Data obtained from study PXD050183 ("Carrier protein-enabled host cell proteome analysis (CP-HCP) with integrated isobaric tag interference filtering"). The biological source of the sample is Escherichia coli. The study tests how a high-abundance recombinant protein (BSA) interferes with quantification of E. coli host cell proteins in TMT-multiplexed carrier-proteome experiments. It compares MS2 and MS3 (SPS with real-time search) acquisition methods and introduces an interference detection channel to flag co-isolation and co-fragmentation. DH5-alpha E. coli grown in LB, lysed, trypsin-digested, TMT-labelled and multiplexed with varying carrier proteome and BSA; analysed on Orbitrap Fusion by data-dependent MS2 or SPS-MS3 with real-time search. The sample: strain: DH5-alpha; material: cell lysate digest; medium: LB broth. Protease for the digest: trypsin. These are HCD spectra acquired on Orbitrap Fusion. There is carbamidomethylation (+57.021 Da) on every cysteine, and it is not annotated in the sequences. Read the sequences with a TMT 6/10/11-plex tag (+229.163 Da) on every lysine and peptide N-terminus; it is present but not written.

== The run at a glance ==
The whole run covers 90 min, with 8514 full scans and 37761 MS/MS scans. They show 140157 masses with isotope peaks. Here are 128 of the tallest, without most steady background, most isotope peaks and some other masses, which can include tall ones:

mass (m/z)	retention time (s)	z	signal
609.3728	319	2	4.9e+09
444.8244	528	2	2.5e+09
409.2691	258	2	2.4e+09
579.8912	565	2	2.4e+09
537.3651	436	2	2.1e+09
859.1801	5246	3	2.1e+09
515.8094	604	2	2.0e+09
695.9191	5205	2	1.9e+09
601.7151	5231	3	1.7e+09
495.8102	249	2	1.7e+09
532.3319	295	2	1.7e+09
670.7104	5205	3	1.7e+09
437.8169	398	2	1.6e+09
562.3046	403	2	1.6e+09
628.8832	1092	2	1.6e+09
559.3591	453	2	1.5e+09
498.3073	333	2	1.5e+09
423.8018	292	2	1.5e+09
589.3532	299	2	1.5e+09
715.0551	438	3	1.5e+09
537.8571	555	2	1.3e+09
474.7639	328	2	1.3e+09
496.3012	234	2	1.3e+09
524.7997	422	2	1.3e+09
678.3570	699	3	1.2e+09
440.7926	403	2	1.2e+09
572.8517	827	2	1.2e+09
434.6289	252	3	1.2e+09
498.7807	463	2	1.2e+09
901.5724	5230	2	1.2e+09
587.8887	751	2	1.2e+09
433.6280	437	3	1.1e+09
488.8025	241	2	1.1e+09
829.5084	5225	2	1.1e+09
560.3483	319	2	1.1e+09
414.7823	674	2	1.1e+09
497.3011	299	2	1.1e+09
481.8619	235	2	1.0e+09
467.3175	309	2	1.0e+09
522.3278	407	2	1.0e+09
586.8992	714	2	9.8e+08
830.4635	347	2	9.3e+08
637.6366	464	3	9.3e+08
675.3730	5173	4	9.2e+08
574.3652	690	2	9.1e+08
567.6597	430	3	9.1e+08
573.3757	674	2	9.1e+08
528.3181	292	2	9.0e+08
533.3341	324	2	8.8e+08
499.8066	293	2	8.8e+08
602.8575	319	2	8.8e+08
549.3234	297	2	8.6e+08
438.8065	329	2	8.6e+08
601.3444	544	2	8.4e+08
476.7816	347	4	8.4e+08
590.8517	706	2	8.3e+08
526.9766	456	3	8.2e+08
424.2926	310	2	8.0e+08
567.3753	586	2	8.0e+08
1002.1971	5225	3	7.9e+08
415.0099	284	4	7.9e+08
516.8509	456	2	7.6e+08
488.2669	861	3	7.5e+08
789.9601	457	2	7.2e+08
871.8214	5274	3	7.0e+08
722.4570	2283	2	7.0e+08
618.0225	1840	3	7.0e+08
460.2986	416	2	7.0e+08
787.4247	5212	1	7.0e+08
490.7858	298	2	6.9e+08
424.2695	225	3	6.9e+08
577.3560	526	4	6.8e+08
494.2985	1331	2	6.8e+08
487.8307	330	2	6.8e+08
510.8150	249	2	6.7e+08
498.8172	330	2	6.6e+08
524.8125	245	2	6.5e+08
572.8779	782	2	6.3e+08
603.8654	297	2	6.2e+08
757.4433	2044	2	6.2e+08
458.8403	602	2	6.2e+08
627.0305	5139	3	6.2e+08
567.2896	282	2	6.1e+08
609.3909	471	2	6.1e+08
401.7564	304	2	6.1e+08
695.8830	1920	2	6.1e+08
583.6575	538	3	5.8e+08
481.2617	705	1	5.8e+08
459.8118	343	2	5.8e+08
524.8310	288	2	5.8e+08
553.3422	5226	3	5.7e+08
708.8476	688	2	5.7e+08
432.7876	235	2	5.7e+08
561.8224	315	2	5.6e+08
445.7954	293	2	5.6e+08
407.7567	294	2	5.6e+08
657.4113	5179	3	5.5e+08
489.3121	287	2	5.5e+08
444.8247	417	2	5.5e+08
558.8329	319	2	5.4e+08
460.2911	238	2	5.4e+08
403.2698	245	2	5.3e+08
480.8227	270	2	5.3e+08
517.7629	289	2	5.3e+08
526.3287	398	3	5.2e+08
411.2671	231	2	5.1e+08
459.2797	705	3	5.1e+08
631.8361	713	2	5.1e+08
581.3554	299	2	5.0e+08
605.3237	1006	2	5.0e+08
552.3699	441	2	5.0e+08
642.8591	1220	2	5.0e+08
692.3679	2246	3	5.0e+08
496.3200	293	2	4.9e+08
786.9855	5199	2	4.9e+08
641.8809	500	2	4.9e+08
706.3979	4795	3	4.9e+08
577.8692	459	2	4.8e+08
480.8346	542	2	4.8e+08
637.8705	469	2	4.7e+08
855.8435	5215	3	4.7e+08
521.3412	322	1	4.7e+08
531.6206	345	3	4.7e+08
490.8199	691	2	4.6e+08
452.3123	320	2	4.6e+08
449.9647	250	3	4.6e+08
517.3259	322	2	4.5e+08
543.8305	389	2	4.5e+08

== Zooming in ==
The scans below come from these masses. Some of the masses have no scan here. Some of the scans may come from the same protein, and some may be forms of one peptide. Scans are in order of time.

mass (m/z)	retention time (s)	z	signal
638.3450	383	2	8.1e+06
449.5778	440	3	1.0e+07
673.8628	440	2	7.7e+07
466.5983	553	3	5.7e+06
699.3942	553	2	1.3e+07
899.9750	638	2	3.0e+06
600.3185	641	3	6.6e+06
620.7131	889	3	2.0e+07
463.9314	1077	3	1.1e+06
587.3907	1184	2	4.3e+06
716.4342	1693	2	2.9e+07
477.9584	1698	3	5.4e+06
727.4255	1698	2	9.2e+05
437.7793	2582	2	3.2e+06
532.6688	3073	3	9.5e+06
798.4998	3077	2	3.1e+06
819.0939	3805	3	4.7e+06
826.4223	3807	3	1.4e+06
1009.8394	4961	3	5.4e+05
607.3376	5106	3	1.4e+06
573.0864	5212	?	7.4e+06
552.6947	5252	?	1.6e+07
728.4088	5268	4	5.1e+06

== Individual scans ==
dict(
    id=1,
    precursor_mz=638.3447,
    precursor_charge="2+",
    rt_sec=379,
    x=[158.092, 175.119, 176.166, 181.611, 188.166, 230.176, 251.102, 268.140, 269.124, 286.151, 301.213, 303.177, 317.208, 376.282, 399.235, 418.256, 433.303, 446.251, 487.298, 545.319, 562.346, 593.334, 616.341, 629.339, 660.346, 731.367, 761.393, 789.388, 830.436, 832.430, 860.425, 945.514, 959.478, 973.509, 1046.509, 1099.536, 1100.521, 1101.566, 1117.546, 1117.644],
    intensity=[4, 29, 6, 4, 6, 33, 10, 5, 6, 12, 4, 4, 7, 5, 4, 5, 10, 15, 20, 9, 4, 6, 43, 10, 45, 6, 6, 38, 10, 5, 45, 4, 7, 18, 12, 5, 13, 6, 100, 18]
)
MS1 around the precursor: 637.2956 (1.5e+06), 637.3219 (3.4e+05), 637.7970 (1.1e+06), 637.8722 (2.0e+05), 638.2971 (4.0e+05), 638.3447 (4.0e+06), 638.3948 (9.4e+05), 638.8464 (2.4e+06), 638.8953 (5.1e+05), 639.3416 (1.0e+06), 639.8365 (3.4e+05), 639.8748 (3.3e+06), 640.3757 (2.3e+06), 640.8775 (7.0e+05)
Leading candidate: SEVDEALQR
Match confidence: 99%
Peak labels:
y1	175.12
y2	303.18
y4	487.30
y5	616.34
y6	731.37
y7	830.44
y8	959.48
b1	317.21
b2	446.25
b3	545.32
b4	660.35
b5	789.39
b6	860.43
b7	973.51
b8	1101.57
y1-NH3	158.09
y2-NH3	286.15
y3-NH3	399.24
a2	418.26
a5	761.39
a6	832.43
a7	945.51
precursor-H2O++	629.34

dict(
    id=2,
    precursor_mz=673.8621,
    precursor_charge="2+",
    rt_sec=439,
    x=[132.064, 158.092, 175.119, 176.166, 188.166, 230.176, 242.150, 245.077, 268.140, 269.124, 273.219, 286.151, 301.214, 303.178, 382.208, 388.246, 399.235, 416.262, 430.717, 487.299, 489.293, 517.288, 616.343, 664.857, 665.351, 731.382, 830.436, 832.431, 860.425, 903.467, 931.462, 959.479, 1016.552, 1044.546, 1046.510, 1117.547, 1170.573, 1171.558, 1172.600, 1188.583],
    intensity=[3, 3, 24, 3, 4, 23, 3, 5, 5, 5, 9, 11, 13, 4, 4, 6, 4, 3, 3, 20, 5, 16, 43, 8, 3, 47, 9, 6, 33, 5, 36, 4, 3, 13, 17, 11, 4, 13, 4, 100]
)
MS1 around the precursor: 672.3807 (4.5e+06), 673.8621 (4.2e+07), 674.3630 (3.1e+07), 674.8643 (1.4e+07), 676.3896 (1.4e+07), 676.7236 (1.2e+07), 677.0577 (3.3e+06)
Against scan 1, the neutral mass is about 71.03 Da heavier. Recurring here: that scan's y1, y2, y4, y7 and y8. Shifted by that mass: scan 1's b4 to 731.38 (b5 here), b5 to 860.43 (b6 here), b6 to 931.46 (b7 here), b7 to 1044.55 (b8 here), b8 to 1172.60 (b9 here).
Leading candidate: ASEVDEALQR
Match confidence: 99%
Peak labels:
y1	175.12
y2	303.18
y3	416.26
y4	487.30
y7	830.44
y8	959.48
y9	1046.51
b5	731.38
b6	860.43
b7	931.46
b8	1044.55
b9	1172.60
y1-NH3	158.09
y2-NH3	286.15
y3-NH3	399.24
a6	832.43
a7	903.47
a8	1016.55
precursor-H2O++	664.86
precursor-NH3++	665.35
LQ internal	242.15
DE internal	245.08

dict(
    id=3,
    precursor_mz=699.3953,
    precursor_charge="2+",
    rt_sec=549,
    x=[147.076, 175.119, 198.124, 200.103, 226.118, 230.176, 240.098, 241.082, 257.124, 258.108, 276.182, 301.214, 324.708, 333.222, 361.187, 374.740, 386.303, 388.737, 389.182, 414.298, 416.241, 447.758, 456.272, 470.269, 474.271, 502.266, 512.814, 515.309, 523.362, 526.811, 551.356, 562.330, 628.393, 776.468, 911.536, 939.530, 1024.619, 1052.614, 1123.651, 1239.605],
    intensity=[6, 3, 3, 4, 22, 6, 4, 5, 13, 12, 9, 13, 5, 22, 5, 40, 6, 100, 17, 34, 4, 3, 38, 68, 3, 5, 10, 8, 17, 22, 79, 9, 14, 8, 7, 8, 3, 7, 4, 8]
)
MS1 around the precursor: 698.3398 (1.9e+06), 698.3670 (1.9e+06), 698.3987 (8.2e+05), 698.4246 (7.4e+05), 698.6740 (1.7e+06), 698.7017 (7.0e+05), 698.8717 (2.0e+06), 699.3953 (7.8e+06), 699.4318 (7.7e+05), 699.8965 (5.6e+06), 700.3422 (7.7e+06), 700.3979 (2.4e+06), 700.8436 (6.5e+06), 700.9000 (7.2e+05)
Leading candidate: AIHPQYLAQQ
Match confidence: 99%
Peak labels:
y1	147.08
b2	414.30
b3	551.36
b5	776.47
b5++	388.74
b6	939.53
b6++	470.27
b7	1052.61
b7++	526.81
b8	1123.65
b8++	562.33
y2-H2O	257.12
y2-NH3	258.11
a2	386.30
a3	523.36
a6	911.54
a7	1024.62
PQ-CO internal	198.12
AQ internal	200.10
PQ internal	226.12
PQY internal	389.18
PQYL internal	502.27

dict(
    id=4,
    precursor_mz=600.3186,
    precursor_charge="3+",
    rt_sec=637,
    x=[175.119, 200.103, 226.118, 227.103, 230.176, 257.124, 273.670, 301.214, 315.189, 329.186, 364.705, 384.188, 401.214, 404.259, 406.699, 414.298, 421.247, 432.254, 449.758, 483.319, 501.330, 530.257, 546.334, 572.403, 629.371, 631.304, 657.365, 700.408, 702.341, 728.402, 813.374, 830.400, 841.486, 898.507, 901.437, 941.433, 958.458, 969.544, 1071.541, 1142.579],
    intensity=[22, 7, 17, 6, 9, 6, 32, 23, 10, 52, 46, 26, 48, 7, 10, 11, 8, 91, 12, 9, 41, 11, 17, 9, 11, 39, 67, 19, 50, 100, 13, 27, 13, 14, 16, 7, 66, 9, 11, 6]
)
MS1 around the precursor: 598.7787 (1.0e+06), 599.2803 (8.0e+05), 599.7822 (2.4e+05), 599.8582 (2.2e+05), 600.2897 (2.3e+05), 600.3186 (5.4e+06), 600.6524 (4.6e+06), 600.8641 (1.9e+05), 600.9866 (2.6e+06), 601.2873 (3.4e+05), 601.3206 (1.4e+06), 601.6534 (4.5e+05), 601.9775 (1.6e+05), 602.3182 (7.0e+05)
Leading candidate: AMPQALGAQATEPER
Match confidence: 99%
Peak labels:
y1	175.12
y3	401.21
y4	530.26
y5	631.30
y6	702.34
y7	830.40
y8	901.44
y9	958.46
y10	1071.54
y11	1142.58
b4	657.37
b5	728.40
b6	841.49
b7	898.51
b8	969.54
y3-NH3	384.19
y7-NH3	813.37
y7-H2O++	406.70
y9-NH3	941.43
QA internal	200.10
PQ internal	226.12
EP internal	227.10
GAQ internal	257.12

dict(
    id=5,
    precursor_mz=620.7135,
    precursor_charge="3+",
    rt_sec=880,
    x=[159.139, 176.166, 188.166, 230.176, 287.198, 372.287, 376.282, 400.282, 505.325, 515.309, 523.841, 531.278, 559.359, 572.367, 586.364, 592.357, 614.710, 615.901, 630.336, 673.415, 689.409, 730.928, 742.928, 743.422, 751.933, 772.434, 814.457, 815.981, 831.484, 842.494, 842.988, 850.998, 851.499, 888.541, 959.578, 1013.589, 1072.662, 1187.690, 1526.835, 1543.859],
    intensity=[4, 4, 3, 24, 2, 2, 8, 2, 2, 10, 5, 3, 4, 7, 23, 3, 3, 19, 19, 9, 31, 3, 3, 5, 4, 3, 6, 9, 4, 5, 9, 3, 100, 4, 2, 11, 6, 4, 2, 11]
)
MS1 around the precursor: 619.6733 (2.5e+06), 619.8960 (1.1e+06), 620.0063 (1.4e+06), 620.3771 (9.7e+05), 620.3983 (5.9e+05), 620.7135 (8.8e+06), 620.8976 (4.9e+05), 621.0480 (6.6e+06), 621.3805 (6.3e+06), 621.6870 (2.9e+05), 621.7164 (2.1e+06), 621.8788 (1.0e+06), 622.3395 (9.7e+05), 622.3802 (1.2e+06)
Leading candidate: GLDDLAKPSEK
Match confidence: 99%
Peak labels:
y1	376.28
y2	505.33
y3	592.36
y4	689.41
y5++	523.84
y6++	559.36
y7++	615.90
y8++	673.42
y9++	730.93
b1	287.20
b2	400.28
b3	515.31
b4	630.34
b5	743.42
b6	814.46
b7++	586.36
b10++	742.93
a2	372.29
precursor-H2O+++	614.71

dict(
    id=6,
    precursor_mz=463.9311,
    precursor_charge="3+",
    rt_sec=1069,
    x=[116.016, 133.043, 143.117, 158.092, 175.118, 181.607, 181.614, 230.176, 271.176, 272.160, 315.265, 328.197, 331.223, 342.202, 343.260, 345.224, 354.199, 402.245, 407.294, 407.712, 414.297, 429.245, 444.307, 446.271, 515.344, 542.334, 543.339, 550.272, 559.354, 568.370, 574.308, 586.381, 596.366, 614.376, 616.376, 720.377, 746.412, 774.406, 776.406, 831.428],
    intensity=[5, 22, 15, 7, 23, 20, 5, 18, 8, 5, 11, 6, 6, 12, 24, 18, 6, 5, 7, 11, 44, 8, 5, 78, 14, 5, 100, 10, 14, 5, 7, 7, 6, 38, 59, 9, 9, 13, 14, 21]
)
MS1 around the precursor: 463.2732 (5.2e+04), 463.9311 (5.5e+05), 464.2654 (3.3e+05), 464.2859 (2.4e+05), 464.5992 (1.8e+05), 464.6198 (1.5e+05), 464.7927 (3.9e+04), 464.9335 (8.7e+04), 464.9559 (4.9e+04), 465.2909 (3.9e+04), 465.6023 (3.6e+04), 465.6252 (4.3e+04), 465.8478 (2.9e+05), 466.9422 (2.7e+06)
Leading candidate: IAEACGITGIR
Match confidence: 99%
Peak labels:
y1	175.12
y3	345.22
y4	446.27
y5	559.35
y6	616.38
y7	776.41
b1	343.26
b2	414.30
b3	543.34
b4	614.38
b5	774.41
b6	831.43
y1-NH3	158.09
y2-NH3	271.18
y3-NH3	328.20
y4-NH3	429.25
y5-NH3	542.33
b4-H2O	596.37
a1	315.27
a3	515.34
a4	586.38
a5	746.41
GIT internal	272.16
imm(C(cam))	133.04

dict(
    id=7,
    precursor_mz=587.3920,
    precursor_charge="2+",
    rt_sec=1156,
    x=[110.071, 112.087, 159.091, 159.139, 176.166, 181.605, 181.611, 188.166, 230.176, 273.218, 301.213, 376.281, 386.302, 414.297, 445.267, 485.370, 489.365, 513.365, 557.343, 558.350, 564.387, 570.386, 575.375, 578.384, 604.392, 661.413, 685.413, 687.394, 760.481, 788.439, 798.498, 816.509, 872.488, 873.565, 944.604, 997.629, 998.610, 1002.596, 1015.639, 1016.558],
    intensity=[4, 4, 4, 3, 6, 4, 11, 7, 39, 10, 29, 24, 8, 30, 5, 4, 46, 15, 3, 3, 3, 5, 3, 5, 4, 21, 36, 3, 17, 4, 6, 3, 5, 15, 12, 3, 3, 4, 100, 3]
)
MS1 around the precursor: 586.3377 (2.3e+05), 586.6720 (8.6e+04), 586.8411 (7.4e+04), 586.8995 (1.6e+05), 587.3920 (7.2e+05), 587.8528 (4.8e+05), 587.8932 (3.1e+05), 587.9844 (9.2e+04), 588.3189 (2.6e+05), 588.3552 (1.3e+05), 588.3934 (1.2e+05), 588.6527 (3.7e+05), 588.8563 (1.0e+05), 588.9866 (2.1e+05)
Leading candidate: ALVGDIK
Match confidence: 99%
Peak labels:
y1	376.28
y2	489.37
y3	604.39
y4	661.41
y5	760.48
y6	873.57
b1	301.21
b2	414.30
b3	513.37
b4	570.39
b5	685.41
b6	798.50
a1	273.22
a2	386.30
a3	485.37
precursor-H2O++	578.38

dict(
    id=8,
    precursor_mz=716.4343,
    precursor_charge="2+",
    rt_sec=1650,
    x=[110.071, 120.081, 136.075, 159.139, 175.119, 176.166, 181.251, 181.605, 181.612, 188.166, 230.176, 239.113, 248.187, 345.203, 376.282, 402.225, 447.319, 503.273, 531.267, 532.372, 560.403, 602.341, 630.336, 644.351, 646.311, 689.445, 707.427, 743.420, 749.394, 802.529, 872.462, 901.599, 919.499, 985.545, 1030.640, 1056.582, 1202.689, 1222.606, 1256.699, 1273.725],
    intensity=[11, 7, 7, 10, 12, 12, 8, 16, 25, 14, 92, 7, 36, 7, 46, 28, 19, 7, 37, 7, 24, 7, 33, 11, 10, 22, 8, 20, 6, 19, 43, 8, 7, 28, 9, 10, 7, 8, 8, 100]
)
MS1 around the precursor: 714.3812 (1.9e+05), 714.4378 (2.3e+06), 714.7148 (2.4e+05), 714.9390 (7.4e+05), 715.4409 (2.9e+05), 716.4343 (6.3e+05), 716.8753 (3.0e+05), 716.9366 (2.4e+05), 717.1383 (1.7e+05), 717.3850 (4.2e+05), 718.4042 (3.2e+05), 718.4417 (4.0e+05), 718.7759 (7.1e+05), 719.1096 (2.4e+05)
Leading candidate: GDEVIELAK
Match confidence: 99%
Peak labels:
y1	376.28
y2	447.32
y3	560.40
y4	689.45
y5	802.53
y6	901.60
y7	1030.64
b2	402.23
b3	531.27
b4	630.34
b5	743.42
b6	872.46
b7	985.55
b8	1056.58
a3	503.27
a4	602.34
precursor-H2O++	707.43

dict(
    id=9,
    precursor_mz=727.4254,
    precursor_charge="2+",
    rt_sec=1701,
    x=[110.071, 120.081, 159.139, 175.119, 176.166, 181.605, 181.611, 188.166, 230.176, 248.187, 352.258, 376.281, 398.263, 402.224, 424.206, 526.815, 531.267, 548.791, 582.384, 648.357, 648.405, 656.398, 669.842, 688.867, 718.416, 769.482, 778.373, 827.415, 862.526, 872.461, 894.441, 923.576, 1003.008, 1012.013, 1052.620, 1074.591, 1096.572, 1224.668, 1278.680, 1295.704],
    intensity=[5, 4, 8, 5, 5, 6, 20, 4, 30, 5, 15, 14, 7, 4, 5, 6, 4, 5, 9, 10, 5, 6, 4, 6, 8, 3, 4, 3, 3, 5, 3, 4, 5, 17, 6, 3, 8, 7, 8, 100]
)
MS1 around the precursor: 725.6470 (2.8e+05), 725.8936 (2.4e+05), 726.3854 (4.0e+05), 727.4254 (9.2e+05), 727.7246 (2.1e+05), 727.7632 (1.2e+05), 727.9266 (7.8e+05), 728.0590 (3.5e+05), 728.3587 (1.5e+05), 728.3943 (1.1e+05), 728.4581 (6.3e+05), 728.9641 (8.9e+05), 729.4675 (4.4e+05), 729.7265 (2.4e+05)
Leading candidate: GDEVIELAK, carrying a sodium ion in place of a proton (+21.982 Da) at an undetermined site
Match confidence: 35%
Alternative assignments: another sequence or form - 65%
Peak labels:
y1	376.28
y6	923.58
y7	1052.62
y7++	526.82
b2	402.22
b3	531.27
b6	894.44
precursor-H2O++	718.42

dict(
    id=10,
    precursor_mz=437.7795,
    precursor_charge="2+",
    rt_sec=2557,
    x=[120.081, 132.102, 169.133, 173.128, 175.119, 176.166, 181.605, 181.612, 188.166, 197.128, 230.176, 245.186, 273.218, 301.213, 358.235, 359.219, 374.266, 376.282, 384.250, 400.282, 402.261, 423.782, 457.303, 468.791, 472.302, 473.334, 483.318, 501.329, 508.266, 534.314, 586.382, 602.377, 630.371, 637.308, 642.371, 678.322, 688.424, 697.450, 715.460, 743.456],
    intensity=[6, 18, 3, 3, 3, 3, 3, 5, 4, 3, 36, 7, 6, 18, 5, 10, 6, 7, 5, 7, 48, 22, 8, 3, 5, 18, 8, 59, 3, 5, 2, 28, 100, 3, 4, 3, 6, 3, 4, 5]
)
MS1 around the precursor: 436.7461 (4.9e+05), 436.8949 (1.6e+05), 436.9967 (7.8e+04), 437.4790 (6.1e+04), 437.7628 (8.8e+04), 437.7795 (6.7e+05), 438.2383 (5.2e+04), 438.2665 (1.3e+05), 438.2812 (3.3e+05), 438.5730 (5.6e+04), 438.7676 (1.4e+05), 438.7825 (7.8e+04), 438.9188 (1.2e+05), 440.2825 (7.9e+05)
Leading candidate: no reliable match

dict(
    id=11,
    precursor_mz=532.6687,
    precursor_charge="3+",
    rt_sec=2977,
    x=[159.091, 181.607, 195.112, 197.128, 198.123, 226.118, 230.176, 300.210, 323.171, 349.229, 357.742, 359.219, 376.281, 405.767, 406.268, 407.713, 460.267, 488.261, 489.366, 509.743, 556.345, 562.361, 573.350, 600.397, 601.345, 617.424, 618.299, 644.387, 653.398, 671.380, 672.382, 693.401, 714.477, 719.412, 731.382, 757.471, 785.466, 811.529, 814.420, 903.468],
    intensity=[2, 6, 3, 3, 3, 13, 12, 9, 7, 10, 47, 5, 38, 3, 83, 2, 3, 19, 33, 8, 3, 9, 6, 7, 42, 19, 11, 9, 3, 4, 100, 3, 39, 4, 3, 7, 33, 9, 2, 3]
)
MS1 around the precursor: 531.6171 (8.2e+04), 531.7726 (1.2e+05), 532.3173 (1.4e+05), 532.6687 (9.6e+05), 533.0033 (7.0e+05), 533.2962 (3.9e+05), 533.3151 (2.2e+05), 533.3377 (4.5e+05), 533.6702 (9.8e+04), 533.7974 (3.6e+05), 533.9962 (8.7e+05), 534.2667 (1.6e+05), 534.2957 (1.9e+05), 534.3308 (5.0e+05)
Leading candidate: EELAIPPQIK
Match confidence: 99%
Peak labels:
y1	376.28
y2	489.37
y3	617.42
y4	714.48
y4++	357.74
y5	811.53
y5++	406.27
b1	359.22
b2	488.26
b3	601.35
b4	672.38
b5	785.47
y3-NH3	600.40
y4-NH3++	349.23
a2	460.27
a3	573.35
a4	644.39
a5	757.47
PP internal	195.11

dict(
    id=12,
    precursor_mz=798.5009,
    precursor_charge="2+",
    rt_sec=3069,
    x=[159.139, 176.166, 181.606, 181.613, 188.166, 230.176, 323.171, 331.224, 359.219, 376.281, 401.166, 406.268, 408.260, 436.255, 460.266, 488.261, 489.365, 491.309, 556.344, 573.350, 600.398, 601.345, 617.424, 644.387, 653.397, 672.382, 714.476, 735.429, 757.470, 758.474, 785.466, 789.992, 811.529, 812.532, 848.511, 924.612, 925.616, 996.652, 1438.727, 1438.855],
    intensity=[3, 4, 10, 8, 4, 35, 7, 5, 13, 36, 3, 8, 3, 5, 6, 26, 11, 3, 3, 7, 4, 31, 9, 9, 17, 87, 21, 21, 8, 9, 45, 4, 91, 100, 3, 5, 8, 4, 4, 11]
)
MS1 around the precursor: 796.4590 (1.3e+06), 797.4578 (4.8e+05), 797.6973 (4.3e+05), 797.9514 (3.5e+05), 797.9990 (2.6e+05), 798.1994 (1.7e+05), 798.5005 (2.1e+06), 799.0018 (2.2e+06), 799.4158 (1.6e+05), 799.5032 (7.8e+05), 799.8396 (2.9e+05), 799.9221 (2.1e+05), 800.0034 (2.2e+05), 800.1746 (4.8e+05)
The same neutral mass as scan 11, in a different charge state, but 2 min later. Recurring here: scan 11's b4, b5, y1, y2, y3, y4, y5 and y5++.
Leading candidate: EELAIPPQIK
Match confidence: 99%
Peak labels:
y1	376.28
y2	489.37
y3	617.42
y4	714.48
y5	811.53
y5++	406.27
y6	924.61
b1	359.22
b2	488.26
b3	601.35
b4	672.38
b5	785.47
y3-NH3	600.40
a1	331.22
a2	460.27
a3	573.35
a4	644.39
a5	757.47
precursor-NH3++	789.99

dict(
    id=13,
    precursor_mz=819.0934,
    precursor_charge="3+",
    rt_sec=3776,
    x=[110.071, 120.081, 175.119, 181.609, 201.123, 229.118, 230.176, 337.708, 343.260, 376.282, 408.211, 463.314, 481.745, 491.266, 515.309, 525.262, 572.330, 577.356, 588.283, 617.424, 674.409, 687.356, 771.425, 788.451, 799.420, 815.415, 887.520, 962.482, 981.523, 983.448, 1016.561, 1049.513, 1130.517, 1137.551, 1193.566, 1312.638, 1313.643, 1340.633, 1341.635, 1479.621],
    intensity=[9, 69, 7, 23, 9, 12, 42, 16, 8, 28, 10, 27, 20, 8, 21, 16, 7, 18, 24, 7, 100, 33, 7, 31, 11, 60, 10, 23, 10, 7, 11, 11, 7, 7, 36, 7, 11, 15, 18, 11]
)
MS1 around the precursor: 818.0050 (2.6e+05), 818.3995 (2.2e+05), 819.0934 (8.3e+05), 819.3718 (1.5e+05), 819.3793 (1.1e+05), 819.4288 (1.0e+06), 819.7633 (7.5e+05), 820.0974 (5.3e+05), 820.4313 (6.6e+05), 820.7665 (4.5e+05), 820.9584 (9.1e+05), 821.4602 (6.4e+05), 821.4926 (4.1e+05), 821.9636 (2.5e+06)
Leading candidate: IGDGDQFSSGFVEVNPNSK
Match confidence: 99%
Peak labels:
y1	376.28
y2	463.31
y3	577.36
y4	674.41
y4++	337.71
y5	788.45
y6	887.52
y7	1016.56
b1	343.26
b3	515.31
b4	572.33
b5	687.36
b6	815.42
b7	962.48
b8	1049.51
b10	1193.57
b11	1340.63
y5-NH3	771.43
VE-CO internal	201.12
VE internal	229.12
imm(F)	120.08
b11 isotope	1341.64

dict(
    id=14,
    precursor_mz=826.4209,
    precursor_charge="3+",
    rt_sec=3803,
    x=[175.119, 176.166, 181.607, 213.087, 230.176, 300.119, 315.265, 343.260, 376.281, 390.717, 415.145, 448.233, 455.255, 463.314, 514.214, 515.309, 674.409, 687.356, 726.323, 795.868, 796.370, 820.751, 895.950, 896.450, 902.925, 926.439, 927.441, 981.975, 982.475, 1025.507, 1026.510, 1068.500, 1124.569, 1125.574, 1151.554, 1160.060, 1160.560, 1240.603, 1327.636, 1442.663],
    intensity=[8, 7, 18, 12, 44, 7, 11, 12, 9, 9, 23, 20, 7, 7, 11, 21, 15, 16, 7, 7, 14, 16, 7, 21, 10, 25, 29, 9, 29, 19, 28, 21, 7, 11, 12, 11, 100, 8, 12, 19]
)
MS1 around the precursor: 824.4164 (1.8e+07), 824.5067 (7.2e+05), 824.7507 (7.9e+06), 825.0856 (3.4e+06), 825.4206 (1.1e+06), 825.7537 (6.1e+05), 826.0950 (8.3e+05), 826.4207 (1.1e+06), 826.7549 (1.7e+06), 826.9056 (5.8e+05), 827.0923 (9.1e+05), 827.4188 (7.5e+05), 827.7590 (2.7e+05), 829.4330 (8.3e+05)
Leading candidate: IGDGDQFSSGFVEVNPNSK plus a sodium ion in place of a proton (+21.982 Da), site not determined
Match confidence: 40%
Alternative assignments: another sequence or form - 60%
Peak labels:
y1	376.28
y2	463.31
y4	674.41
y14++	895.95
y16++	981.98
b1	343.26
b3	515.31
b5	687.36
a1	315.27
precursor-NH3+++	820.75

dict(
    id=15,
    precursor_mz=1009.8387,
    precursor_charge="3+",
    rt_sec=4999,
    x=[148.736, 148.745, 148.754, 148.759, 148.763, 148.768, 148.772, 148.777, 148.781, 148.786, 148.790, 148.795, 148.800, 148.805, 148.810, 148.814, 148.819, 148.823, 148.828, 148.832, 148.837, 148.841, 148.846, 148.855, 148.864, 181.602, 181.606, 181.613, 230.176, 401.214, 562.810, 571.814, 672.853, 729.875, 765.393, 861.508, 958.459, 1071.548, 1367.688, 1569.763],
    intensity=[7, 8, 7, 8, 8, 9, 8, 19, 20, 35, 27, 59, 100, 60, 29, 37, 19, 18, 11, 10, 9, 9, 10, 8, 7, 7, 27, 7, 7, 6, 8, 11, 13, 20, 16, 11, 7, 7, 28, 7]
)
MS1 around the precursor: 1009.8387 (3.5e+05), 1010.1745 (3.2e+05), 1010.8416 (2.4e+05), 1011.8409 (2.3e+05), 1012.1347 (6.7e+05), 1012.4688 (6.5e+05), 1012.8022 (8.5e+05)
Compared with scan 4, the neutral mass is about 1228.56 Da heavier. Recurring here: scan 4's y3, y9 and y10.
Leading candidate: LLGSFNHGSMANAMPQALGAQATEPER
Match confidence: 90%
Peak labels:
y3	401.21
y9	958.46
y10	1071.55
y13	1367.69
y15	1569.76
b6	861.51
b9++	571.81
b11++	672.85
b12++	729.88
b13++	765.39
b9-H2O++	562.81

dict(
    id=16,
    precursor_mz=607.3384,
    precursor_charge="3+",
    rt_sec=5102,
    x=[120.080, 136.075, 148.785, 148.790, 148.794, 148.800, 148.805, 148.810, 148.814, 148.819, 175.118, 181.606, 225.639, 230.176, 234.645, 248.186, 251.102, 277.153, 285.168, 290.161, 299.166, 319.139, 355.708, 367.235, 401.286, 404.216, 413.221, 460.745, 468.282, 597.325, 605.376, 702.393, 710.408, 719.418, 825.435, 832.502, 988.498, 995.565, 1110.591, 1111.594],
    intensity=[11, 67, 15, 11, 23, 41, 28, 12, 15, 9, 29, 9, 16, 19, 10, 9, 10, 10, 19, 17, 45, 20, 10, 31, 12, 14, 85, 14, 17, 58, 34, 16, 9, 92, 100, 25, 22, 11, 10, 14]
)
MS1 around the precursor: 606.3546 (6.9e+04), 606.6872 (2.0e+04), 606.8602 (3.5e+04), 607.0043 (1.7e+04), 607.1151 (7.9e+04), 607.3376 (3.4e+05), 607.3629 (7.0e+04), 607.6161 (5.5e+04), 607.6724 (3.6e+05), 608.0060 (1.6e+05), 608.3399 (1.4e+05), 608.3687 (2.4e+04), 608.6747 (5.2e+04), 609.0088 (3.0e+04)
Leading candidate: HTEIDYINGFLLR
Match confidence: 99%
Peak labels:
y1	175.12
y3	401.29
y5	605.38
y6	719.42
y7	832.50
y8	995.57
y9	1110.59
b1	367.24
b2	468.28
b2++	234.65
b3	597.33
b3++	299.17
b4	710.41
b4++	355.71
b5	825.44
b5++	413.22
b6	988.50
y6-NH3	702.39
b2-H2O++	225.64
b3-H2O++	290.16
b5-H2O++	404.22
NGF internal	319.14
imm(F)	120.08
imm(Y)	136.08

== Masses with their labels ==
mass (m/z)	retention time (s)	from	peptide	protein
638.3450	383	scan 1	SEVDEALQR	poxB
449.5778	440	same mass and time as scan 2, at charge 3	ASEVDEALQR	poxB
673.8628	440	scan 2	ASEVDEALQR	poxB
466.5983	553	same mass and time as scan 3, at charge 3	AIHPQYLAQQ	poxB
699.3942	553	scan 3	AIHPQYLAQQ	poxB
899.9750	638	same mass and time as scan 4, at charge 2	AMPQALGAQATEPER	poxB
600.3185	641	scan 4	AMPQALGAQATEPER	poxB
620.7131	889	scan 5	GLDDLAKPSEK	poxB
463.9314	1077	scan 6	IAEACGITGIR	poxB
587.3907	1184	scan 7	ALVGDIK	poxB
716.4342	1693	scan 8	GDEVIELAK	poxB
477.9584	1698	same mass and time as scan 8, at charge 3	GDEVIELAK	poxB
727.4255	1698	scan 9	GDEVIELAK with a sodium ion in place of a proton (+21.982 Da); the site is not settled (only a guess)	poxB, if the peptide is right
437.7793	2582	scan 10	not assigned	-
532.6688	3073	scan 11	EELAIPPQIK	poxB
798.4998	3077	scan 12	EELAIPPQIK	poxB
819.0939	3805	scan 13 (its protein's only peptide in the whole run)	IGDGDQFSSGFVEVNPNSK	yghU (rests on one peptide)
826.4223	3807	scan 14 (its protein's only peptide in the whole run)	IGDGDQFSSGFVEVNPNSK with a sodium ion in place of a proton (+21.982 Da); the site is not settled (only a guess)	yghU, if the peptide is right (rests on one peptide)
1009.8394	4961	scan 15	LLGSFNHGSMANAMPQALGAQATEPER	poxB
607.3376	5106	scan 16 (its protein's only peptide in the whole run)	HTEIDYINGFLLR	panE (rests on one peptide)
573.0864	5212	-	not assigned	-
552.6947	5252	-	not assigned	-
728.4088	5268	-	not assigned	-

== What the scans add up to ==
- Scans 1, 2, 3, 4, 5, 6, 7, 8, 11, 12 and 15: 10 peptides of Pyruvate dehydrogenase [ubiquinone] (poxB, P07003). These scans cover residues 307-313, 345-365, 399-425, 490-500, 504-513, 530-539 and 559-567 of its 572 residues. Scan 9 may belong here too.